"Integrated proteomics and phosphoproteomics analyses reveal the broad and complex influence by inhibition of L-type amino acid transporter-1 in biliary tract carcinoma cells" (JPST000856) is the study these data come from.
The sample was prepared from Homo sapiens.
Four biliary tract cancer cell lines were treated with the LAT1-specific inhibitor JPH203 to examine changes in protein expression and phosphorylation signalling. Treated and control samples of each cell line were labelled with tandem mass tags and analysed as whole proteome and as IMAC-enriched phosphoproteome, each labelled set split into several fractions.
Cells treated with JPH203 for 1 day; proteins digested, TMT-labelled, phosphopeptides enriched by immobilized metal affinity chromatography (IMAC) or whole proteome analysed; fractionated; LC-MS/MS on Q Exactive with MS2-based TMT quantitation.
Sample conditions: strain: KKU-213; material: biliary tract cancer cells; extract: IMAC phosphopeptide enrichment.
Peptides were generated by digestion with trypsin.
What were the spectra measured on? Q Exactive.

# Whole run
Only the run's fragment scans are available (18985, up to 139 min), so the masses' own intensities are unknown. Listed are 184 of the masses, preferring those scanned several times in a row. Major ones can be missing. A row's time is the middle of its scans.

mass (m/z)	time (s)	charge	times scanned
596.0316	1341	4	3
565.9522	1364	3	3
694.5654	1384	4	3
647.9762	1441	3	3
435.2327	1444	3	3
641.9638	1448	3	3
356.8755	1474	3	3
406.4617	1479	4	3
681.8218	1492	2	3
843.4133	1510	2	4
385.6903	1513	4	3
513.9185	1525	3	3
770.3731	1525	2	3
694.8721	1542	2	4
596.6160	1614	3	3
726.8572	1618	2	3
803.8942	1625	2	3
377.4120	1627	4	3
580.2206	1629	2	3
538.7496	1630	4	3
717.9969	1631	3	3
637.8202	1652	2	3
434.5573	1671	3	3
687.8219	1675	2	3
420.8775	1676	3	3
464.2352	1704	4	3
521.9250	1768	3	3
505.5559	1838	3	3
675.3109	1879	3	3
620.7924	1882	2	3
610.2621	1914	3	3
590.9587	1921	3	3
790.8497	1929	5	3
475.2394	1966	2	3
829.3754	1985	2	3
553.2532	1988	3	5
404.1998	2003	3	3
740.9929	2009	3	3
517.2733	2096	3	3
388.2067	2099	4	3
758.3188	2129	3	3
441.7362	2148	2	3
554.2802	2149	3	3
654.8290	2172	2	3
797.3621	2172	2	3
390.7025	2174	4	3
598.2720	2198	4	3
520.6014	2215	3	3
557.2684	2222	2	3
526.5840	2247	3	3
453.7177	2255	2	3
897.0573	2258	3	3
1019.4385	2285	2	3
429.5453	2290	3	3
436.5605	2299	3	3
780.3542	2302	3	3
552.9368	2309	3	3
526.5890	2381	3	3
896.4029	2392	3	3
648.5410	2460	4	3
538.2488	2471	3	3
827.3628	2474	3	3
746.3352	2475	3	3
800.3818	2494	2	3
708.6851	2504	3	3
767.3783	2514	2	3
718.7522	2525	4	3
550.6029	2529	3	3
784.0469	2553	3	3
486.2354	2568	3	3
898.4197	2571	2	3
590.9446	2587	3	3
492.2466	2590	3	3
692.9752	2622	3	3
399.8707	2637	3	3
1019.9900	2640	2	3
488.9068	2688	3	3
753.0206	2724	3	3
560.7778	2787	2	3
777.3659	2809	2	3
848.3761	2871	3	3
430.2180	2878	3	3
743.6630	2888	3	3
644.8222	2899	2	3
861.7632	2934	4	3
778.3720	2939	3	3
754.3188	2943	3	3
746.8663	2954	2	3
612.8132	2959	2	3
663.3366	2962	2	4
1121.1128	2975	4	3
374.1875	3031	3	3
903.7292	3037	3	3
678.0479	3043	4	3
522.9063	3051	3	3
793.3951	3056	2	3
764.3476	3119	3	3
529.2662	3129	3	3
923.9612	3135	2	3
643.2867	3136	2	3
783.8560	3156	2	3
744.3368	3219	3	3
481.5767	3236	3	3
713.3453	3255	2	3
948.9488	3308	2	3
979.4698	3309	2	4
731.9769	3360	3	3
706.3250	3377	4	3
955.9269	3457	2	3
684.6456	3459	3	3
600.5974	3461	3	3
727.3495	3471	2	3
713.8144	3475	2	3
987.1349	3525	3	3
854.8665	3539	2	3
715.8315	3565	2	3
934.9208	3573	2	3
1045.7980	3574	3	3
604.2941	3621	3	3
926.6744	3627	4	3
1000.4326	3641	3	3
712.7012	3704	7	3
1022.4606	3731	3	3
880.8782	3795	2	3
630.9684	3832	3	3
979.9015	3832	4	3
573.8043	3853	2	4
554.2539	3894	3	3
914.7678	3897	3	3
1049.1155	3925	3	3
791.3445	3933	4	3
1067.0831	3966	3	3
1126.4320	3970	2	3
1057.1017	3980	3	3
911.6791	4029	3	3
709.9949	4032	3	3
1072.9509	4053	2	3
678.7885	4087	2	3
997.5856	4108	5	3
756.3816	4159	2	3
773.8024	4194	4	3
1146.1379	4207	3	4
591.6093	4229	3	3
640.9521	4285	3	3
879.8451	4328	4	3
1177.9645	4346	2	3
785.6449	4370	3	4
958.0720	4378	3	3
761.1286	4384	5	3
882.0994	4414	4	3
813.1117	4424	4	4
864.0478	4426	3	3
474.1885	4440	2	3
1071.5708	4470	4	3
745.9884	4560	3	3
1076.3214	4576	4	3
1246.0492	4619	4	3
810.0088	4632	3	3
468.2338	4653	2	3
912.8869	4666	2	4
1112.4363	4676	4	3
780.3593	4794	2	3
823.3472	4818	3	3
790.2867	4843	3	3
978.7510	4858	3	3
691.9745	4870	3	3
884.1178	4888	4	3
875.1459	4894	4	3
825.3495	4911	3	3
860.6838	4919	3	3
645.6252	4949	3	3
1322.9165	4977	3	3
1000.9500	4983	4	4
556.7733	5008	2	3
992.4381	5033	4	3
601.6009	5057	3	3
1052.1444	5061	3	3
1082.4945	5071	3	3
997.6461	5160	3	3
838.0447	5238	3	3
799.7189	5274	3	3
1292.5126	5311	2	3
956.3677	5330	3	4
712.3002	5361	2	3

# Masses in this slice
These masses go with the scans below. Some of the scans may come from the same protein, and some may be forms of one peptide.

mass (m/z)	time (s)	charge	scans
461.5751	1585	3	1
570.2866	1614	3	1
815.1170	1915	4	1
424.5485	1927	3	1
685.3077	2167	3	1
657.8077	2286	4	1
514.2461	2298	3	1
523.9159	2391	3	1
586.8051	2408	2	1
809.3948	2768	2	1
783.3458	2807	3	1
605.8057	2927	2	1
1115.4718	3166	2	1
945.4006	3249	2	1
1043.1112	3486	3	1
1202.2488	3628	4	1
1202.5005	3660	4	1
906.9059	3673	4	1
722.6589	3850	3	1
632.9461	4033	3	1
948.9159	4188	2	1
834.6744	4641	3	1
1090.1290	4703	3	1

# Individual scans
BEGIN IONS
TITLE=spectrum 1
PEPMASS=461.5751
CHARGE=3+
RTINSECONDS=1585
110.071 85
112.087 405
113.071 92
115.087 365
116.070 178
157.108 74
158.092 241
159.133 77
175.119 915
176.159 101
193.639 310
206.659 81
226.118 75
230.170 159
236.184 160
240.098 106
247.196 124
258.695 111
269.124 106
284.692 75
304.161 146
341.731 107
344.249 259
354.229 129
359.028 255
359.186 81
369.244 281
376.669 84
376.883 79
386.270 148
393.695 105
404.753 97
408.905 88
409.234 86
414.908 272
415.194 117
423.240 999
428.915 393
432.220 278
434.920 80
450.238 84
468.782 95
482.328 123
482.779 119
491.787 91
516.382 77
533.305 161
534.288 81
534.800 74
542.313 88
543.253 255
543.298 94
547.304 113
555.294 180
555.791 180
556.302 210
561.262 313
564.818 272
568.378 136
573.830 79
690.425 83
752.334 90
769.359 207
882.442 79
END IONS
Ions assigned: 175.119 y1 +R, 304.161 y2 +E, 432.220 y3 +Q, 561.262 y4 +E, 359.186 y5++ +R, 386.270 b1 +(+229.16)-R, 193.639 b1++, 157.108 y1-H2O, 158.092 y1-NH3, 415.194 y3-NH3, 543.253 y4-H2O, 393.695 y6-H3PO4++, 450.238 y7-H3PO4++, 482.328 b2-NH3, 568.378 b3-H3PO4, 284.692 b3-H3PO4++, 428.915 precursor-H3PO4+++, 112.087 imm(R-NH3), 230.170 tag ion
Assignment: (+229.16)-RLS(+79.97)REQER [99%]

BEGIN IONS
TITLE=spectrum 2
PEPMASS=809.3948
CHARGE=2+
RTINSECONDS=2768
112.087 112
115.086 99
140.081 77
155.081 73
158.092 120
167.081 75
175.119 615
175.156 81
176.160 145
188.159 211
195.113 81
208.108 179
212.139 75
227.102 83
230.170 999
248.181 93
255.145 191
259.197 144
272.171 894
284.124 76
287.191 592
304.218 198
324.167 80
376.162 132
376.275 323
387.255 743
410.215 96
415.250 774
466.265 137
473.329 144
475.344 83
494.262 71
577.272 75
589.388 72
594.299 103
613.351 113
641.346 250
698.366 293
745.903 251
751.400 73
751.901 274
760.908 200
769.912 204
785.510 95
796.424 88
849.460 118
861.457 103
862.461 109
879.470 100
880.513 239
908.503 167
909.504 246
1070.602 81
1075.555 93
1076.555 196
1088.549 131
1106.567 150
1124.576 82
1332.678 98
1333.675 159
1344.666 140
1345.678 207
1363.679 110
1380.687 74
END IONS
Ions assigned: 175.119 y1 +R, 272.171 y2 +P, 287.191 b1 +(+229.16)-G, 415.250 b2 +Q, 641.346 b4 +PE, 698.366 b5 +G, 908.503 b7 +PL, 158.092 y1-NH3, 255.145 y2-NH3, 879.470 y9-H3PO4, 1075.555 b9-NH3, 259.197 a1, 387.255 a2, 613.351 a4, 880.513 a7, 155.081 internal-GP, 227.102 internal-PE, 284.124 internal-PEG, 494.262 internal-PEGPL, 112.087 imm(R-NH3), 230.170 tag ion
Assignment: (+229.16)-GQPEGPLPSSS(+79.97)PR [85%] / (+229.16)-GQPEGPLPS(+79.97)SSPR [10%] / (+229.16)-GQPEGPLPSS(+79.97)SPR [5%]

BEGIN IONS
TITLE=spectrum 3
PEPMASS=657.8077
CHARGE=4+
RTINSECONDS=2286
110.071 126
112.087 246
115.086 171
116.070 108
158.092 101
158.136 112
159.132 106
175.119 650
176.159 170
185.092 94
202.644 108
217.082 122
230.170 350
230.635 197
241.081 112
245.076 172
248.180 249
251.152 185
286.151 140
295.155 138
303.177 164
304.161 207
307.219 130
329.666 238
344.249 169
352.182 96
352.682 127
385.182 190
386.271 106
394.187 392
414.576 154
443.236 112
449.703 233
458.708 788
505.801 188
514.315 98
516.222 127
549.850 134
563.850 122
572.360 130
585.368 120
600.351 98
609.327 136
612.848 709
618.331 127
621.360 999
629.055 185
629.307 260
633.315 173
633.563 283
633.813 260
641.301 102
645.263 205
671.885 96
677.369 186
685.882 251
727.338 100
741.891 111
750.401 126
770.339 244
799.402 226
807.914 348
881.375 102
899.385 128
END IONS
Ions assigned: 175.119 y1 +R, 304.161 y2 +E, 230.635 y3++ +R, 295.155 y4++ +E, 386.271 b1 +(+229.16)-R, 514.315 b7++, 563.850 b8++ +V, 621.360 b9++ +D, 414.576 b9+++, 685.882 b10++ +E, 750.401 b11++ +E, 807.914 b12++ +D, 158.092 y1-NH3, 286.151 y2-H2O, 443.236 y3-NH3, 329.666 y5-H3PO4++, 394.187 y6-H3PO4++, 458.708 y7-H3PO4++, 516.222 y8-H3PO4++, 645.263 y10-H3PO4++, 505.801 b7-NH3++, 612.848 b9-NH3++, 677.369 b10-NH3++, 741.891 b11-NH3++, 799.402 b12-NH3++, 633.315 precursor-H3PO4++++, 185.092 internal-PS, 217.082 internal-DE-CO, 245.076 internal-DE, 112.087 imm(R-NH3), 230.170 tag ion, 633.563 precursor-H3PO4++++ isotope, 633.813 precursor-H3PO4++++ 2nd isotope
Assignment: (+229.16)-RLRPSTSVDEEDEES(+79.97)ERER [99%]

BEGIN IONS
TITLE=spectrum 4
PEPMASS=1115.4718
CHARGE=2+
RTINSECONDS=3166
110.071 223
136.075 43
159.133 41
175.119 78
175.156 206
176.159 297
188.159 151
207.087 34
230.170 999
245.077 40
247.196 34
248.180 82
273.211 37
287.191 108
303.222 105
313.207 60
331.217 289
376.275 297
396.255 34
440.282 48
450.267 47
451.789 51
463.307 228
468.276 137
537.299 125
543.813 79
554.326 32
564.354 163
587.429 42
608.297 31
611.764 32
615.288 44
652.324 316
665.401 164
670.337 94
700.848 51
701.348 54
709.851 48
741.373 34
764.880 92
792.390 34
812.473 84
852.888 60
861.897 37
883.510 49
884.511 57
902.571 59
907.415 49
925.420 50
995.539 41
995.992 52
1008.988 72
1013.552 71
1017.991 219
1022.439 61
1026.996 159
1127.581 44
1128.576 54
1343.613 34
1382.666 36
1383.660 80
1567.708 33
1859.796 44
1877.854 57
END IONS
Ions assigned: 376.275 y1 +K(+229.16), 463.307 y2 +S, 564.354 y3 +T, 665.401 y4 +T, 812.473 y5 +F, 883.510 y6 +A, 1127.581 y8 +DE, 331.217 b1 +(+229.16)-T, 468.276 b2 +H, 1382.666 y11-H3PO4, 450.267 b2-H2O, 537.299 b3-H3PO4, 652.324 b4-H3PO4, 303.222 a1, 440.282 a2, 110.071 imm(H), 230.170 tag ion, 1128.576 y8 isotope
Assignment: (+229.16)-THS(+79.97)DAS(+79.97)DDEAFTTSK(+229.16) [99%]

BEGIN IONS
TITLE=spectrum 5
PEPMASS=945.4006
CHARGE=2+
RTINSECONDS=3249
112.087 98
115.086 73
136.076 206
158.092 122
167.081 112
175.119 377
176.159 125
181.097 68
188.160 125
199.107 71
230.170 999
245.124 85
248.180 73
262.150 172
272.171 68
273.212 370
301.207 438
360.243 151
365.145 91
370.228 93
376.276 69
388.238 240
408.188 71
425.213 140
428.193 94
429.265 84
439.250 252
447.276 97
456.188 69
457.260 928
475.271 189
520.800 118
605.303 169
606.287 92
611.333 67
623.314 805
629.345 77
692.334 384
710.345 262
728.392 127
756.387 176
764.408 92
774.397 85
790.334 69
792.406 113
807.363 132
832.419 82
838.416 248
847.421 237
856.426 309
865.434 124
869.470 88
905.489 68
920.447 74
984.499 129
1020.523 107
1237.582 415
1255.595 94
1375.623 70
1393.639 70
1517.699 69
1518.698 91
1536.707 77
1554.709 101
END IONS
Ions assigned: 175.119 y1 +R, 262.150 y2 +S, 425.213 y3 +Y, 623.314 y5 +PT, 301.207 b1 +(+229.16)-A, 388.238 b2 +S, 158.092 y1-NH3, 245.124 y2-NH3, 408.188 y3-NH3, 605.303 y5-H2O, 606.287 y5-NH3, 692.334 y6-H3PO4, 807.363 y7-H3PO4, 920.447 y8-H3PO4, 1237.582 y11-H3PO4, 370.228 b2-H2O, 457.260 b3-H3PO4, 611.333 b5-H3PO4, 774.397 b6-H3PO4, 273.212 a1, 360.243 a2, 181.097 internal-PT-H2O, 199.107 internal-PT, 112.087 imm(R-NH3), 136.076 imm(Y), 230.170 tag ion
Assignment: (+229.16)-ASS(+79.97)PGYIDS(+79.97)PTYSR [98%]

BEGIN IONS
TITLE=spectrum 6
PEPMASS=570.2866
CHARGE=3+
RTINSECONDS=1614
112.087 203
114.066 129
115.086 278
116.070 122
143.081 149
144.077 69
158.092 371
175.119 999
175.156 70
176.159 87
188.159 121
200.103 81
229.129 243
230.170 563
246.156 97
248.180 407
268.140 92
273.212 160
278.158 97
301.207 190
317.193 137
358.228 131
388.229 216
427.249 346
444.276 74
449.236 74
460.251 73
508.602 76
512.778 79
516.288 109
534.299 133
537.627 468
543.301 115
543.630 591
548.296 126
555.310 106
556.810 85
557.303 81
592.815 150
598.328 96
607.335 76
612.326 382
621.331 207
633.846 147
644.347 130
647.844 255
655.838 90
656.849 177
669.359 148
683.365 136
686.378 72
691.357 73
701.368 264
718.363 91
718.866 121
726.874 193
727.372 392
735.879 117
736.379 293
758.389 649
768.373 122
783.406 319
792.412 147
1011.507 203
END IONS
Ions assigned: 175.119 y1 +R, 246.156 y2 +A, 317.193 y3 +A, 516.288 y5 +AQ, 644.347 y7 +GA, 158.092 y1-NH3, 229.129 y2-NH3, 1011.507 y11-H2O, 112.087 imm(R-NH3)
Assignment: (+42.01)-ASPEPRRGGDGAAQAAR [90%]

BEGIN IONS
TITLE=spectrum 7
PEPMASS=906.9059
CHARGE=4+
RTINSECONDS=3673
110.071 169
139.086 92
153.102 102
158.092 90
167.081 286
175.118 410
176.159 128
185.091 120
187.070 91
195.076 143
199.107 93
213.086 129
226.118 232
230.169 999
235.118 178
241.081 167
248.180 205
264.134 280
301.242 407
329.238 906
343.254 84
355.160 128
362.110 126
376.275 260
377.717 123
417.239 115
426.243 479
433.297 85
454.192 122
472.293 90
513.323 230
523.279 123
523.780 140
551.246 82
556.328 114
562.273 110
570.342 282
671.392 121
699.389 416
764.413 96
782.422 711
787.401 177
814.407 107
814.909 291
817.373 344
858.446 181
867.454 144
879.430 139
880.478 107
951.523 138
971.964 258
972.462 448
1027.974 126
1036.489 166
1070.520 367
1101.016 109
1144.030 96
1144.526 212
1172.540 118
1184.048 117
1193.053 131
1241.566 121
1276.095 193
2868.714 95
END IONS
Ions assigned: 175.118 y1 +R, 787.401 y8, 1070.520 y11 +PGE, 814.407 y17++, 971.964 y20++ +GEE, 1036.489 y21++ +E, 1144.030 y23++ +SQ, 329.238 b1 +(+229.16)-V, 513.323 b3 +PS, 570.342 b4 +G, 699.389 b5 +E, 158.092 y1-NH3, 1027.974 y21-NH3++, 1184.048 y24-NH3++, 782.422 b6-H3PO4, 301.242 a1, 671.392 a5, 355.160 internal-PGEA, 362.110 internal-PPS(+79.97), 230.169 tag ion, 972.462 y20++ isotope, 1144.526 y23++ isotope
Assignment: (+229.16)-VPSGET(+79.97)PPS(+79.97)PSQEGEEGSGLSRPGEAGLGGQER [85%] / something unlisted [15%]

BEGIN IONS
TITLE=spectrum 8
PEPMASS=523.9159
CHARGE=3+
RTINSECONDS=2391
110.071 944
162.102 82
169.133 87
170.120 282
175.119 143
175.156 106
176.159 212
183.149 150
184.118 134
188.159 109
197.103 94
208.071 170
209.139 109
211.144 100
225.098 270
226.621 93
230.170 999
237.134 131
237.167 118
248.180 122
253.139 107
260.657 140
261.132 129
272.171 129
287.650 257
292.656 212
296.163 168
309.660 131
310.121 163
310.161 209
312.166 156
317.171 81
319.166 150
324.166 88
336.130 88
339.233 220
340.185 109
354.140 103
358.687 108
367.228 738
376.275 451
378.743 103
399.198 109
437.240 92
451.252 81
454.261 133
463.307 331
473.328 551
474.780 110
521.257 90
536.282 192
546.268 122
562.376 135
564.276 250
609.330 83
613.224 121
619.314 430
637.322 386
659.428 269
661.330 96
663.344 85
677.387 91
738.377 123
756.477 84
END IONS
Ions assigned: 312.166 y3 +HVG, 399.198 y4 +S, 738.377 y7 +PLE, 367.228 b1 +(+229.16)-H, 184.118 b1++, 454.261 b2 +S, 637.322 b4-H3PO4, 319.166 b4-H3PO4++, 339.233 a1, 324.166 internal-SHV, 336.130 internal-ESH-H2O, 340.185 internal-PLE, 354.140 internal-ESH, 437.240 internal-PPLE, 564.276 internal-PLESH, 661.330 internal-PPLESH, 663.344 internal-PLESHV, 110.071 imm(H), 230.170 tag ion
Assignment: (+229.16)-HSS(+79.97)NPPLESHVG [98%]

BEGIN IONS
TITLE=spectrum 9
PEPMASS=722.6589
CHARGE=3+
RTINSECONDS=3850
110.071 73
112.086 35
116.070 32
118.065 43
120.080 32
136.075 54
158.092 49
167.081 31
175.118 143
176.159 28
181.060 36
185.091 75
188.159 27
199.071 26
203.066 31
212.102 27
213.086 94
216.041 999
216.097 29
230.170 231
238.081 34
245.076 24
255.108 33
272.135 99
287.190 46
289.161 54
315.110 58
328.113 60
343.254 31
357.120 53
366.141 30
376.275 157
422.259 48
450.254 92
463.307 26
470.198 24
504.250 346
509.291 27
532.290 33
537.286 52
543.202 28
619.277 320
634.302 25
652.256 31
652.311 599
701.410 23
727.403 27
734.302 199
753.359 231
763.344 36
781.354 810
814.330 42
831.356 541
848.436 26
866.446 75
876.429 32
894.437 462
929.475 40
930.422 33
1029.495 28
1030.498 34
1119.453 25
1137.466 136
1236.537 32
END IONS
Ions assigned: 175.118 y1 +R, 289.161 y2 +N, 504.250 y4 +SQ, 619.277 y5 +D, 734.302 y6 +D, 831.356 y7 +P, 930.422 y8 +V, 1029.495 y9 +V, 287.190 b1 +(+229.16)-G, 450.254 b2 +Y, 537.286 b3 +S, 652.311 b4 +D, 781.354 b5 +E, 894.437 b6 +I, 1137.466 b7 +Y(+79.97), 1236.537 b8 +V, 158.092 y1-NH3, 272.135 y2-NH3, 814.330 y7-NH3, 634.302 b4-H2O, 763.344 b5-H2O, 876.429 b6-H2O, 1119.453 b7-H2O, 422.259 a2, 509.291 a3, 753.359 a5, 866.446 a6, 185.091 internal-PD-CO, 203.066 internal-SD, 213.086 internal-PD, 216.097 internal-SQ, 245.076 internal-DE, 328.113 internal-PDD, 357.120 internal-IY(+79.97), 543.202 internal-PDDSQ, 112.086 imm(R-NH3), 136.075 imm(Y), 216.041 imm(Y(ph)), 230.170 tag ion, 1030.498 y9 isotope
Assignment: (+229.16)-GYSDEIY(+79.97)VVPDDSQNR [99%]

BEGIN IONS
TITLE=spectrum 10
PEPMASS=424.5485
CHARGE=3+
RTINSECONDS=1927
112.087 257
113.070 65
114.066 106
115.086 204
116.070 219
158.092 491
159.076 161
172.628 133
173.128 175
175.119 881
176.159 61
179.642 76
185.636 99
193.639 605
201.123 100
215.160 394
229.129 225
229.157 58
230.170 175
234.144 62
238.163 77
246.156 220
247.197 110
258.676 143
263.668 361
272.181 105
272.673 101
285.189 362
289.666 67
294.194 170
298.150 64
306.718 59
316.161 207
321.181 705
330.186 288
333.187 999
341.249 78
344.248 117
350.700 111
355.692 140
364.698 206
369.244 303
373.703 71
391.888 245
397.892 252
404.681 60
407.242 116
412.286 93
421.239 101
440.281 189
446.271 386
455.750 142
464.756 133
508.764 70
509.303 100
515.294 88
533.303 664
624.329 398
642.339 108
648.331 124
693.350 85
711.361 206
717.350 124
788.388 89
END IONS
Ions assigned: 175.119 y1 +R, 246.156 y2 +A, 333.187 y3 +S, 446.271 y4 +L, 533.303 y5 +S, 648.331 y6 +D, 193.639 b1++ +(+229.16)-R, 229.157 b2++ +A, 158.092 y1-NH3, 229.129 y2-NH3, 316.161 y3-NH3, 515.294 y5-H2O, 717.350 y7-H3PO4, 788.388 y8-H3PO4, 440.281 b2-NH3, 263.668 b3-H3PO4++, 321.181 b4-H3PO4++, 364.698 b5-H3PO4++, 404.681 b5-H2O++, 421.239 b6-H3PO4++, 464.756 b7-H3PO4++, 391.888 precursor-H3PO4+++, 159.076 internal-SA, 173.128 internal-SL-CO, 201.123 internal-SL, 112.087 imm(R-NH3), 230.170 tag ion
Assignment: (+229.16)-RAS(+79.97)DSLSAR [99%]

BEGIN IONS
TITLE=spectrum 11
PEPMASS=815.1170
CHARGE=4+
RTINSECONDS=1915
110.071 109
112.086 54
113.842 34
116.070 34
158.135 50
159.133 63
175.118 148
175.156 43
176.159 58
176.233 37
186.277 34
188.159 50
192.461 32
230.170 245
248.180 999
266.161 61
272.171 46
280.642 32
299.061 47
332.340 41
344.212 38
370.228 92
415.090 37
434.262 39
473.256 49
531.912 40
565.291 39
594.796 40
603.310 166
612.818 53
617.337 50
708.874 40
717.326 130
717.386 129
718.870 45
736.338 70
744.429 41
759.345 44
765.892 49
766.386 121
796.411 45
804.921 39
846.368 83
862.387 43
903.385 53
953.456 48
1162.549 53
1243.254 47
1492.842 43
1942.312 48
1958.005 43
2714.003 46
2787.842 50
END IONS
Ions assigned: no ion series assigned
Assignment: unassigned

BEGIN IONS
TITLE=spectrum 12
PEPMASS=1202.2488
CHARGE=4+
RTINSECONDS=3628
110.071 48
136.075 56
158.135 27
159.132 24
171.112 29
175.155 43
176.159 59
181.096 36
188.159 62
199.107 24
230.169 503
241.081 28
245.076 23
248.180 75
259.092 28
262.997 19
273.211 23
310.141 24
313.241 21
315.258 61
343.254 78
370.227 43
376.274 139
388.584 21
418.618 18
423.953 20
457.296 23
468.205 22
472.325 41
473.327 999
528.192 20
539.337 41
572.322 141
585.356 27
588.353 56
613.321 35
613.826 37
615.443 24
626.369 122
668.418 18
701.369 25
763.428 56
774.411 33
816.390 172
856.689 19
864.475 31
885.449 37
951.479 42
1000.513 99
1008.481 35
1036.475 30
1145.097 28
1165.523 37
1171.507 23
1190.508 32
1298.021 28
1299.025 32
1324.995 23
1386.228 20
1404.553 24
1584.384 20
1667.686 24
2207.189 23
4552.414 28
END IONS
Ions assigned: 376.274 y1 +K(+229.16), 473.327 y2 +P, 588.353 y3 +D, 774.411 y5 +AD, 1000.513 y7 +PE, 343.254 b1 +(+229.16)-L, 457.296 b3 +GG, 572.322 b4 +D, 701.369 b5 +E, 816.390 b6 +D, 1036.475 b8 +GY, 1165.523 b9 +E, 885.449 y6-H2O, 1298.021 b21-H3PO4++, 315.258 a1, 1008.481 a8, 241.081 internal-EE-H2O, 245.076 internal-DE, 259.092 internal-EE, 528.192 internal-PEADD, 136.075 imm(Y), 230.169 tag ion
Assignment: (+229.16)-LGGDEDGYEEEEDENS(+79.97)RQSEDDDS(+79.97)ETEK(+229.16)PEADDPK(+229.16) [25%] / (+229.16)-LGGDEDGYEEEEDENSRQS(+79.97)EDDDS(+79.97)ETEK(+229.16)PEADDPK(+229.16) [25%] / (+229.16)-LGGDEDGYEEEEDENS(+79.97)RQSEDDDSET(+79.97)EK(+229.16)PEADDPK(+229.16) [15%] / (+229.16)-LGGDEDGYEEEEDENSRQS(+79.97)EDDDSET(+79.97)EK(+229.16)PEADDPK(+229.16) [15%] / something unlisted [20%]

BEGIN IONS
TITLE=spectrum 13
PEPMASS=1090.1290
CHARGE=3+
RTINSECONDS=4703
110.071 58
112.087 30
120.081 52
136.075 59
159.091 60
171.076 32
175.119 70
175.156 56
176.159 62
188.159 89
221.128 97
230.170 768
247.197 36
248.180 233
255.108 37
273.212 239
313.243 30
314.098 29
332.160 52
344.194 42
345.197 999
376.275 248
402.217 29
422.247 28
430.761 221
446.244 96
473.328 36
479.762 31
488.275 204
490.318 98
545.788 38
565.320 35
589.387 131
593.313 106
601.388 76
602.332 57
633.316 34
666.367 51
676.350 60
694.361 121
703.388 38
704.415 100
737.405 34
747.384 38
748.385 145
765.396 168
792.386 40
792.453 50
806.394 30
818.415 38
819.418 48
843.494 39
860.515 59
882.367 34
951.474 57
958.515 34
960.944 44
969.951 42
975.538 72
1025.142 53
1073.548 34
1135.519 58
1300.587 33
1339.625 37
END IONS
Ions assigned: 376.275 y1 +K(+229.16), 490.318 y2 +N, 589.387 y3 +V, 704.415 y4 +D, 860.515 y5 +R, 430.761 y5++, 975.538 y6 +D, 488.275 y6++, 545.788 y7++ +D, 602.332 y8++ +I, 748.385 y10++ +YE, 345.197 b1 +(+229.16)-N(+0.98), 344.194 y4-NH3++, 843.494 y5-NH3, 422.247 y5-NH3++, 958.515 y6-NH3, 479.762 y6-NH3++, 1073.548 y7-NH3, 969.951 y14-NH3++, 112.087 imm(R-NH3), 120.081 imm(F), 136.075 imm(Y), 159.091 imm(W), 230.170 tag ion
Assignment: (+229.16)-N(+0.98)T(+79.97)FT(+79.97)AWSDEESDYEIDDRDVNK(+229.16) [35%] / (+229.16)-NTFTAWS(+79.97)DEES(+79.97)DYEIDDRDVNK(+229.16) as its M+1 isotope [25%] / something unlisted [40%]

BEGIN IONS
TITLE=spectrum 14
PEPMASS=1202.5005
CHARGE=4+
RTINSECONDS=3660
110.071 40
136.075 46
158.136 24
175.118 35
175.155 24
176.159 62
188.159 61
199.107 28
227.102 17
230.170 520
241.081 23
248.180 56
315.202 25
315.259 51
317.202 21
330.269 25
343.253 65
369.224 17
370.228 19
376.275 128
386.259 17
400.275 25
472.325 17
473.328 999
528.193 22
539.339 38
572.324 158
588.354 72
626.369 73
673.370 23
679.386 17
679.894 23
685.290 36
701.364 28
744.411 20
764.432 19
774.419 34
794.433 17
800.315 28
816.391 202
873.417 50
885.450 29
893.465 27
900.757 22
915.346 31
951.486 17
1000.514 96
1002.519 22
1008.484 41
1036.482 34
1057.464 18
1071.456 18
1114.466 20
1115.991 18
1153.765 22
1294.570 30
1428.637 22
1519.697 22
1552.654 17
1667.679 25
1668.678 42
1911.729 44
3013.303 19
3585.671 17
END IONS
Ions assigned: 376.275 y1 +K(+229.16), 473.328 y2 +P, 588.354 y3 +D, 774.419 y5 +AD, 1000.514 y7 +PE, 679.386 y8++ +K(+229.16), 794.433 y10++ +TE, 343.253 b1 +(+229.16)-L, 400.275 b2 +G, 572.324 b4 +GD, 701.364 b5 +E, 816.391 b6 +D, 873.417 b7 +G, 1036.482 b8 +Y, 1294.570 b10 +EE, 1552.654 b12 +EE, 1667.679 b13 +D, 885.450 y6-H2O, 893.465 y12-H3PO4++, 1008.484 y14-H3PO4++, 315.259 a1, 673.370 a5, 199.107 internal-PE-CO, 227.102 internal-PE, 528.193 internal-PEADD, 136.075 imm(Y), 230.170 tag ion, 679.894 y8++ isotope, 1668.678 b13 isotope
Assignment: (+229.16)-LGGDEDGYEEEEDENS(+79.97)RQSEDDDS(+79.97)ETEK(+229.16)PEADDPK(+229.16) as its M+1 isotope [35%] / (+229.16)-LGGDEDGYEEEEDENSRQS(+79.97)EDDDS(+79.97)ETEK(+229.16)PEADDPK(+229.16) as its M+1 isotope [35%] / (+229.16)-LGGDEDGYEEEEDEN(+0.98)S(+79.97)RQSEDDDS(+79.97)ETEK(+229.16)PEADDPK(+229.16) [20%]

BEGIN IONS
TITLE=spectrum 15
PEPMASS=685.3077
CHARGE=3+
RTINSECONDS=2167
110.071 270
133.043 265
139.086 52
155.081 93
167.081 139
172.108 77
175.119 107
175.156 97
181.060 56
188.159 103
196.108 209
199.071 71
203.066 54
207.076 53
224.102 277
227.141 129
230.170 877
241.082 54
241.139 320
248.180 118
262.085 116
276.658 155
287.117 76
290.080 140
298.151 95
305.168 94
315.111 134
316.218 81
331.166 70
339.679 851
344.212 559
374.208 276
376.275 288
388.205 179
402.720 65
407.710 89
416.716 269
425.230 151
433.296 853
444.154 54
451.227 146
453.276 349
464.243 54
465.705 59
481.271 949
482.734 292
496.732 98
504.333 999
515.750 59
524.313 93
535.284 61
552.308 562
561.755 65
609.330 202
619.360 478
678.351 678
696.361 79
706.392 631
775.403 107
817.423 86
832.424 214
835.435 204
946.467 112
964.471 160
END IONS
Ions assigned: 376.275 y1 +K(+229.16), 433.296 y2 +G, 504.333 y3 +A, 619.360 y4 +D, 706.392 y5 +S, 835.435 y6 +E, 964.471 y7 +E, 344.212 b1 +(+229.16)-N, 481.271 b2 +H, 241.139 b2++, 552.308 b3 +A, 276.658 b3++, 609.330 b4 +G, 305.168 b4++, 465.705 b7++ +S(+79.97)PG, 817.423 y6-H2O, 946.467 y7-H2O, 464.243 b2-NH3, 535.284 b3-NH3, 678.351 b5-H3PO4, 339.679 b5-H3PO4++, 775.403 b6-H3PO4, 388.205 b6-H3PO4++, 832.424 b7-H3PO4, 416.716 b7-H3PO4++, 496.732 b8-H3PO4++, 316.218 a1, 453.276 a2, 524.313 a3, 155.081 internal-PG, 203.066 internal-SD, 262.085 internal-C(+57.02)E-CO, 290.080 internal-C(+57.02)E, 315.111 internal-PGC(+57.02), 444.154 internal-PGC(+57.02)E, 110.071 imm(H), 133.043 imm(C(cam)), 230.170 tag ion
Assignment: (+229.16)-NHAGS(+79.97)PGC(+57.02)EESDAGK(+229.16) [99%]

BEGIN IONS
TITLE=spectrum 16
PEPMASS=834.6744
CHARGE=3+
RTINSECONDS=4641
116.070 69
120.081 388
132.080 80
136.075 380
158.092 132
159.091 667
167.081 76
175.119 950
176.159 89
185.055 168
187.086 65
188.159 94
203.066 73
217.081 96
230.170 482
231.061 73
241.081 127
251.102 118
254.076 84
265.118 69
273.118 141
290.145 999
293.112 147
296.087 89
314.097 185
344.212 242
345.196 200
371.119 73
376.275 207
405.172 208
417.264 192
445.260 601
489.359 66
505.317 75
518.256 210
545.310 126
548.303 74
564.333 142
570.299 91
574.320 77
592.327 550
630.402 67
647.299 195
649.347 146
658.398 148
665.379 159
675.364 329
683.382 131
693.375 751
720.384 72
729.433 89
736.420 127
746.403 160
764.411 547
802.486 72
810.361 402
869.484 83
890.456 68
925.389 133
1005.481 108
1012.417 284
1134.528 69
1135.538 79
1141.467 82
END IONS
Ions assigned: 175.119 y1 +R, 290.145 y2 +D, 405.172 y3 +D, 518.256 y4 +I, 647.299 y5 +E, 810.361 y6 +Y, 925.389 y7 +D, 1012.417 y8 +S, 1141.467 y9 +E, 344.212 b1 +(+229.16)-N, 445.260 b2 +T, 592.327 b3 +F, 693.375 b4 +T, 764.411 b5 +A, 158.092 y1-NH3, 273.118 y2-NH3, 574.320 b3-H2O, 675.364 b4-H2O, 746.403 b5-H2O, 417.264 a2, 564.333 a3, 665.379 a4, 736.420 a5, 185.055 internal-SD-H2O, 203.066 internal-SD, 217.081 internal-ES, 231.061 internal-DD, 265.118 internal-YE-CO, 293.112 internal-YE, 120.081 imm(F), 136.075 imm(Y), 159.091 imm(W), 230.170 tag ion
Assignment: (+229.16)-NTFTAWS(+79.97)DEESDYEIDDR [98%]

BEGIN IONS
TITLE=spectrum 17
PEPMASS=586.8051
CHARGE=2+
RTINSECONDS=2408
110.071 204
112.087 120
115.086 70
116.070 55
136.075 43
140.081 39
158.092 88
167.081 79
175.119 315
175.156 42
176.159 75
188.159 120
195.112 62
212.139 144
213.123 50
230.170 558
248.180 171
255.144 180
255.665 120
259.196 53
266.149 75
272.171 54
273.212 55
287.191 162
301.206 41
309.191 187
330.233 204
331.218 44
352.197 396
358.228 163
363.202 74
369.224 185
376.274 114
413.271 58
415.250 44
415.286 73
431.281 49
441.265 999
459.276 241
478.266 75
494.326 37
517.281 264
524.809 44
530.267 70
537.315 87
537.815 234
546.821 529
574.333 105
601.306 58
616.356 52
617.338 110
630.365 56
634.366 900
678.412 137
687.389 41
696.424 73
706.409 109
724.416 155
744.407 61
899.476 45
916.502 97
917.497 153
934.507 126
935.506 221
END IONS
Ions assigned: 175.119 y1 +R, 272.171 y2 +P, 369.224 y3 +P, 537.315 y5 +PA, 634.366 y6 +P, 287.191 b1 +(+229.16)-G, 358.228 b2 +A, 158.092 y1-NH3, 255.144 y2-NH3, 352.197 y3-NH3, 617.338 y6-NH3, 441.265 b3-H3PO4, 706.409 b6-H3PO4, 259.196 a1, 330.233 a2, 537.815 precursor-H3PO4++, 195.112 internal-PP, 266.149 internal-PPA, 363.202 internal-PPAP, 112.087 imm(R-NH3), 230.170 tag ion
Assignment: (+229.16)-GAT(+79.97)PPAPPR [99%]

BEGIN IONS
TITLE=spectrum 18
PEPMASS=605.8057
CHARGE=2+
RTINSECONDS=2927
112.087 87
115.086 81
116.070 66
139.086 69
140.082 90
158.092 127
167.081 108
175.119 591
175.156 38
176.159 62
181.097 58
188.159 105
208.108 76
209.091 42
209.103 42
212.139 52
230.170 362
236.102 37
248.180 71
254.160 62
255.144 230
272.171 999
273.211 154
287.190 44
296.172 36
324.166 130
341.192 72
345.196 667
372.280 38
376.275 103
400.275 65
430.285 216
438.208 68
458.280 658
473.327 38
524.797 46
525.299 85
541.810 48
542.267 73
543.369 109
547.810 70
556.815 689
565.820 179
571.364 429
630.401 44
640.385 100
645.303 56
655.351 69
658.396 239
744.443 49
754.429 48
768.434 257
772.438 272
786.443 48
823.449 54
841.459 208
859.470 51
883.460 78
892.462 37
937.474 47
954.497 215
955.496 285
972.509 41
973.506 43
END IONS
Ions assigned: 175.119 y1 +R, 272.171 y2 +P, 345.196 b1 +(+229.16)-D, 458.280 b2 +L, 571.364 b3 +I, 658.396 b4 +S, 772.438 b5 +N, 158.092 y1-NH3, 254.160 y2-H2O, 255.144 y2-NH3, 341.192 y3-H3PO4, 542.267 y5-H3PO4, 655.351 y6-H3PO4, 768.434 y7-H3PO4, 640.385 b4-H2O, 754.429 b5-H2O, 841.459 b6-H3PO4, 430.285 a2, 543.369 a3, 630.401 a4, 744.443 a5, 556.815 precursor-H3PO4++, 112.087 imm(R-NH3), 230.170 tag ion
Assignment: (+229.16)-DLISNS(+79.97)PR [99%]

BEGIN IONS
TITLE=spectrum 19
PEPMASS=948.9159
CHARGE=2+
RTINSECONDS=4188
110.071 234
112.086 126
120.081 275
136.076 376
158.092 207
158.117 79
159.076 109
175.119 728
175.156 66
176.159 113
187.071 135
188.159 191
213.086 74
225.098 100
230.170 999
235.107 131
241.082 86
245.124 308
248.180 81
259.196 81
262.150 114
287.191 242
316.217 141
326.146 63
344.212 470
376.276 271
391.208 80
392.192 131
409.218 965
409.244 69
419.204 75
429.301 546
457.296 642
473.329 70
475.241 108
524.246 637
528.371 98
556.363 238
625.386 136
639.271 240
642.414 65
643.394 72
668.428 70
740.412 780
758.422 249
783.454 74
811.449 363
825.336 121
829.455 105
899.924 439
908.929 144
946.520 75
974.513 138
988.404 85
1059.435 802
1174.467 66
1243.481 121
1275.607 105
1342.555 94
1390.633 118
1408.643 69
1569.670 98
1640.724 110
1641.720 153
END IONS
Ions assigned: 175.119 y1 +R, 262.150 y2 +S, 409.218 y3 +F, 524.246 y4 +D, 639.271 y5 +D, 825.336 y7 +GE, 988.404 y8 +Y, 1059.435 y9 +A, 1174.467 y10 +D, 287.191 b1 +(+229.16)-G, 344.212 b2 +G, 457.296 b3 +L, 556.363 b4 +V, 158.092 y1-NH3, 245.124 y2-NH3, 391.208 y3-H2O, 392.192 y3-NH3, 1243.481 y11-H3PO4, 1342.555 y12-H3PO4, 625.386 b5-H3PO4, 740.412 b6-H3PO4, 811.449 b7-H3PO4, 974.513 b8-H3PO4, 1275.607 b11-H3PO4, 1390.633 b12-H3PO4, 259.196 a1, 316.217 a2, 429.301 a3, 528.371 a4, 899.924 precursor-H3PO4++, 159.076 internal-DA-CO, 187.071 internal-DA, 235.107 internal-AY, 112.086 imm(R-NH3), 120.081 imm(F), 136.076 imm(Y), 230.170 tag ion
Assignment: (+229.16)-GGLVS(+79.97)DAYGEDDFSR [99%]

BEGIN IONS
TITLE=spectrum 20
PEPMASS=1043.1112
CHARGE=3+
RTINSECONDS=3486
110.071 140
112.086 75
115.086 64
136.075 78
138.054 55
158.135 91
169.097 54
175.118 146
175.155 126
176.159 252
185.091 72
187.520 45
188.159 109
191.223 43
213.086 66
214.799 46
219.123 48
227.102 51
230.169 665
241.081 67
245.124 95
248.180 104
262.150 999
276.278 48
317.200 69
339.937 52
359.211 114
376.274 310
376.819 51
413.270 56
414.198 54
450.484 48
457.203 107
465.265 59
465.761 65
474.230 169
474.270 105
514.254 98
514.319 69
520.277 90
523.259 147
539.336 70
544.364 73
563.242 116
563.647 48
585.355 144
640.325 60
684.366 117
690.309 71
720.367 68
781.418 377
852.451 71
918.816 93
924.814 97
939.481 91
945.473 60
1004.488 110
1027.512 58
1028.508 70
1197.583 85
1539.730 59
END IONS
Ions assigned: 175.118 y1 +R, 262.150 y2 +S, 474.230 y4 +PD, 684.366 y6 +PI, 781.418 y7 +P, 852.451 y8 +A, 939.481 y9 +S, 1197.583 y12 +GSN, 317.200 b1 +(+229.16)-S, 245.124 y2-NH3, 457.203 y4-NH3, 520.277 internal-PPIPD, 112.086 imm(R-NH3), 230.169 tag ion
Assignment: (+229.16)-SRSRS(+79.97)PT(+79.97)PPS(+79.97)S(+79.97)AGLGSNSAPPIPDSR [15%] / (+229.16)-SRS(+79.97)RS(+79.97)PT(+79.97)PPSS(+79.97)AGLGSNSAPPIPDSR [15%] / (+229.16)-SRS(+79.97)RS(+79.97)PT(+79.97)PPS(+79.97)SAGLGSNSAPPIPDSR [15%] / (+229.16)-SRS(+79.97)RS(+79.97)PTPPS(+79.97)S(+79.97)AGLGSNSAPPIPDSR [10%] / something unlisted [45%]

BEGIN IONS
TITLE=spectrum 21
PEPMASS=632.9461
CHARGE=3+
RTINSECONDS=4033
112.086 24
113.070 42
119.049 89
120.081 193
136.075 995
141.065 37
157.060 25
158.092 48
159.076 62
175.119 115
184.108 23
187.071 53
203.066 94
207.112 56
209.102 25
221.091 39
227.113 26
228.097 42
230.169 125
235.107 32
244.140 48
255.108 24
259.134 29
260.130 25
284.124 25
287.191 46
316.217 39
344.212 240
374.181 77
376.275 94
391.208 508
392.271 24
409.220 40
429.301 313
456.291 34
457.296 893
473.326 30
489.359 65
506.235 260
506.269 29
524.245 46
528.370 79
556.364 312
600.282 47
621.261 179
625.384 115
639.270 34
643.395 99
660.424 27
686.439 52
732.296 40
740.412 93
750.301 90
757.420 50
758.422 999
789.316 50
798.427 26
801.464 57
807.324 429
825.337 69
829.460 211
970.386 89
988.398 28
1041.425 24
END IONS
Same neutral mass as scan 19, in a different charge state, but 3 min earlier. A modification may sit on another residue here, which would move the fragments between the two sites. The peaks in common include that scan's b1, b2, b3, b4 and y1.
Ions assigned: 175.119 y1 +R, 287.191 b1 +(+229.16)-G, 344.212 b2 +G, 457.296 b3 +L, 556.364 b4 +V, 643.395 b5 +S, 758.422 b6 +D, 829.460 b7 +A, 158.092 y1-NH3, 244.140 y2-H3PO4, 391.208 y3-H3PO4, 506.235 y4-H3PO4, 621.261 y5-H3PO4, 750.301 y6-H3PO4, 807.324 y7-H3PO4, 970.386 y8-H3PO4, 1041.425 y9-H3PO4, 625.384 b5-H2O, 740.412 b6-H2O, 316.217 a2, 429.301 a3, 528.370 a4, 801.464 a7, 600.282 precursor-H3PO4+++, 159.076 internal-DA-CO, 187.071 internal-DA, 203.066 internal-SD, 207.112 internal-AY-CO, 221.091 internal-YG, 235.107 internal-AY, 112.086 imm(R-NH3), 120.081 imm(F), 136.075 imm(Y), 230.169 tag ion
Assignment: (+229.16)-GGLVSDAYGEDDFS(+79.97)R [99%]

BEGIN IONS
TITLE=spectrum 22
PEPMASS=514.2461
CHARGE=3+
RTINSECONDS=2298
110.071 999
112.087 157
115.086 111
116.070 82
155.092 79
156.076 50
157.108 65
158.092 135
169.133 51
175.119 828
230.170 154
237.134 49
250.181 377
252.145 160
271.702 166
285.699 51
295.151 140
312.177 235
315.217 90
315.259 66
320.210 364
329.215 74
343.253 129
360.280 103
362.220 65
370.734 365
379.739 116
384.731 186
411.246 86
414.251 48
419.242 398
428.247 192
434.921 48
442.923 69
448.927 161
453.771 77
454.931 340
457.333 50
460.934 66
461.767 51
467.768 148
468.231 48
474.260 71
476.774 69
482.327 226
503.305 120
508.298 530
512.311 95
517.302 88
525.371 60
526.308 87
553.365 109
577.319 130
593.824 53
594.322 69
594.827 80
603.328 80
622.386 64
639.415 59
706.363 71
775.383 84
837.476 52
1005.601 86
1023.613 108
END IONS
Ions assigned: 175.119 y1 +R, 312.177 y2 +H, 411.246 y3 +V, 508.298 y4 +P, 343.253 b1 +(+229.16)-L, 250.181 b2++ +R, 285.699 b3++ +A, 157.108 y1-H2O, 158.092 y1-NH3, 295.151 y2-NH3, 577.319 y5-H3PO4, 706.363 y6-H3PO4, 482.327 b2-NH3, 553.365 b3-NH3, 639.415 b4-H3PO4, 320.210 b4-H3PO4++, 384.731 b5-H3PO4++, 468.231 b6-H3PO4++, 315.259 a1, 237.134 internal-VH, 110.071 imm(H), 112.087 imm(R-NH3), 230.170 tag ion
Assignment: (+229.16)-LRAS(+79.97)ES(+79.97)PVHR [99%]

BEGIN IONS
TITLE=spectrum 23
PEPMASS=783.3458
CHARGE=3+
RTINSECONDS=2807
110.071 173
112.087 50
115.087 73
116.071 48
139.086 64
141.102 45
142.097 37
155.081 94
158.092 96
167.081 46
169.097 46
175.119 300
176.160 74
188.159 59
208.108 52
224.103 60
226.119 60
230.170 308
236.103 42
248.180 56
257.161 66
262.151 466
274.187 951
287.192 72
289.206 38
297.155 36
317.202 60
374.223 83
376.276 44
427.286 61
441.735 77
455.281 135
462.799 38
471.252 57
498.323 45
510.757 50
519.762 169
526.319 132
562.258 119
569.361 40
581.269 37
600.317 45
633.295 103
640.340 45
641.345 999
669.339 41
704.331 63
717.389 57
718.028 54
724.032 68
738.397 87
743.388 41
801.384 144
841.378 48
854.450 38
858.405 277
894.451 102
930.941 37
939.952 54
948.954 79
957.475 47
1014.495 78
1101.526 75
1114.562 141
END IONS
Ions assigned: 175.119 y1 +R, 274.187 y2 +V, 717.389 y6, 854.450 y7 +H, 1114.562 y9 +PY, 317.202 b1 +(+229.16)-S, 374.223 b2 +G, 600.317 b4 +PE, 158.092 y1-NH3, 257.161 y2-NH3, 669.339 b5-H3PO4, 441.735 b7-H3PO4++, 289.206 a1, 110.071 imm(H), 112.087 imm(R-NH3), 230.170 tag ion
Assignment: (+229.16)-SGPES(+79.97)GRSS(+79.97)PYHSQLDVR [55%] / (+229.16)-SGPES(+79.97)GRS(+79.97)SPYHSQLDVR [30%] / (+229.16)-SGPESGRS(+79.97)S(+79.97)PYHSQLDVR [10%]

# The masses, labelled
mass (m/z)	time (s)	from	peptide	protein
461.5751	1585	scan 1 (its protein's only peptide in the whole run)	(+229.16)-RLS(+79.97)REQER	CDC42BPG (rests on one peptide)
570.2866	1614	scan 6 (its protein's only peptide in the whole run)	(+42.01)-ASPEPRRGGDGAAQAAR	SYNC (rests on one peptide)
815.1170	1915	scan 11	no label	-
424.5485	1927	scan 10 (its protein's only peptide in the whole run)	(+229.16)-RAS(+79.97)DSLSAR	ATP11C (rests on one peptide)
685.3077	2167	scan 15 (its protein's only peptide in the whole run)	(+229.16)-NHAGS(+79.97)PGC(+57.02)EESDAGK(+229.16)	CASP2 (rests on one peptide)
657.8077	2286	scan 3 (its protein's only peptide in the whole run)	(+229.16)-RLRPSTSVDEEDEES(+79.97)ERER	SETD1B (rests on one peptide)
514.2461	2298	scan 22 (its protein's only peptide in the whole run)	(+229.16)-LRAS(+79.97)ES(+79.97)PVHR	PLPP6 (rests on one peptide)
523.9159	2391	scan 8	(+229.16)-HSS(+79.97)NPPLESHVG	LARP1
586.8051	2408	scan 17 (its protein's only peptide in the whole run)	(+229.16)-GAT(+79.97)PPAPPR	SAMD1 (rests on one peptide)
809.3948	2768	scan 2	(+229.16)-GQPEGPLPSSS(+79.97)PR (site uncertain)	TSC2
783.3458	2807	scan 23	(+229.16)-SGPES(+79.97)GRSS(+79.97)PYHSQLDVR (site uncertain)	ABLIM3
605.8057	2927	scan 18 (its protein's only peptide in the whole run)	(+229.16)-DLISNS(+79.97)PR	POLR2C (rests on one peptide)
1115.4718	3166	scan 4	(+229.16)-THS(+79.97)DAS(+79.97)DDEAFTTSK(+229.16)	ARHGAP5
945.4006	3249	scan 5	(+229.16)-ASS(+79.97)PGYIDS(+79.97)PTYSR	ABLIM3
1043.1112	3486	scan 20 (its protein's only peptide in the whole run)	(+229.16)-SRSRS(+79.97)PT(+79.97)PPS(+79.97)S(+79.97)AGLGSNSAPPIPDSR (only a guess)	CHERP, if the peptide is right (rests on one peptide)
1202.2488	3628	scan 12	(+229.16)-LGGDEDGYEEEEDENS(+79.97)RQSEDDDS(+79.97)ETEK(+229.16)PEADDPK(+229.16) (site uncertain)	SAP30BP
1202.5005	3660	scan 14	(+229.16)-LGGDEDGYEEEEDENS(+79.97)RQSEDDDS(+79.97)ETEK(+229.16)PEADDPK(+229.16) as its M+1 isotope (modification uncertain)	SAP30BP
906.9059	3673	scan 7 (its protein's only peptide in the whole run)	(+229.16)-VPSGET(+79.97)PPS(+79.97)PSQEGEEGSGLSRPGEAGLGGQER	ZNF219 (rests on one peptide)
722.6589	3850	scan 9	(+229.16)-GYSDEIY(+79.97)VVPDDSQNR	ARHGAP5
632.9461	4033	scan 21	(+229.16)-GGLVSDAYGEDDFS(+79.97)R	SAP30BP
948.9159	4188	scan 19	(+229.16)-GGLVS(+79.97)DAYGEDDFSR	SAP30BP
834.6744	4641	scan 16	(+229.16)-NTFTAWS(+79.97)DEESDYEIDDR	LARP1
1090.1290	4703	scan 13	(+229.16)-N(+0.98)T(+79.97)FT(+79.97)AWSDEESDYEIDDRDVNK(+229.16) (only a guess)	LARP1, if the peptide is right

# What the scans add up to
- Scans 4 and 9: 2 peptides of Rho GTPase-activating protein 5 (ARHGAP5, Q13017). These scans cover residues 1103-1118 and 1171-1185 of its 1502 residues.
- Scans 5 and 23: 2 peptides of Actin-binding LIM protein 3 (ABLIM3, O94929). These scans cover residues 371-384 and 401-418 of its 683 residues.
- Scans 8 and 16: 2 peptides of La-related protein 1 (LARP1, Q6PKG0). These scans cover residues 621-638 and 822-833 of its 1096 residues. Scan 13 may belong here too.
- Scans 12, 14, 19 and 21: 2 peptides of SAP30-binding protein (SAP30BP, Q9UHR5). These scans cover residues 39-88 of its 308 residues.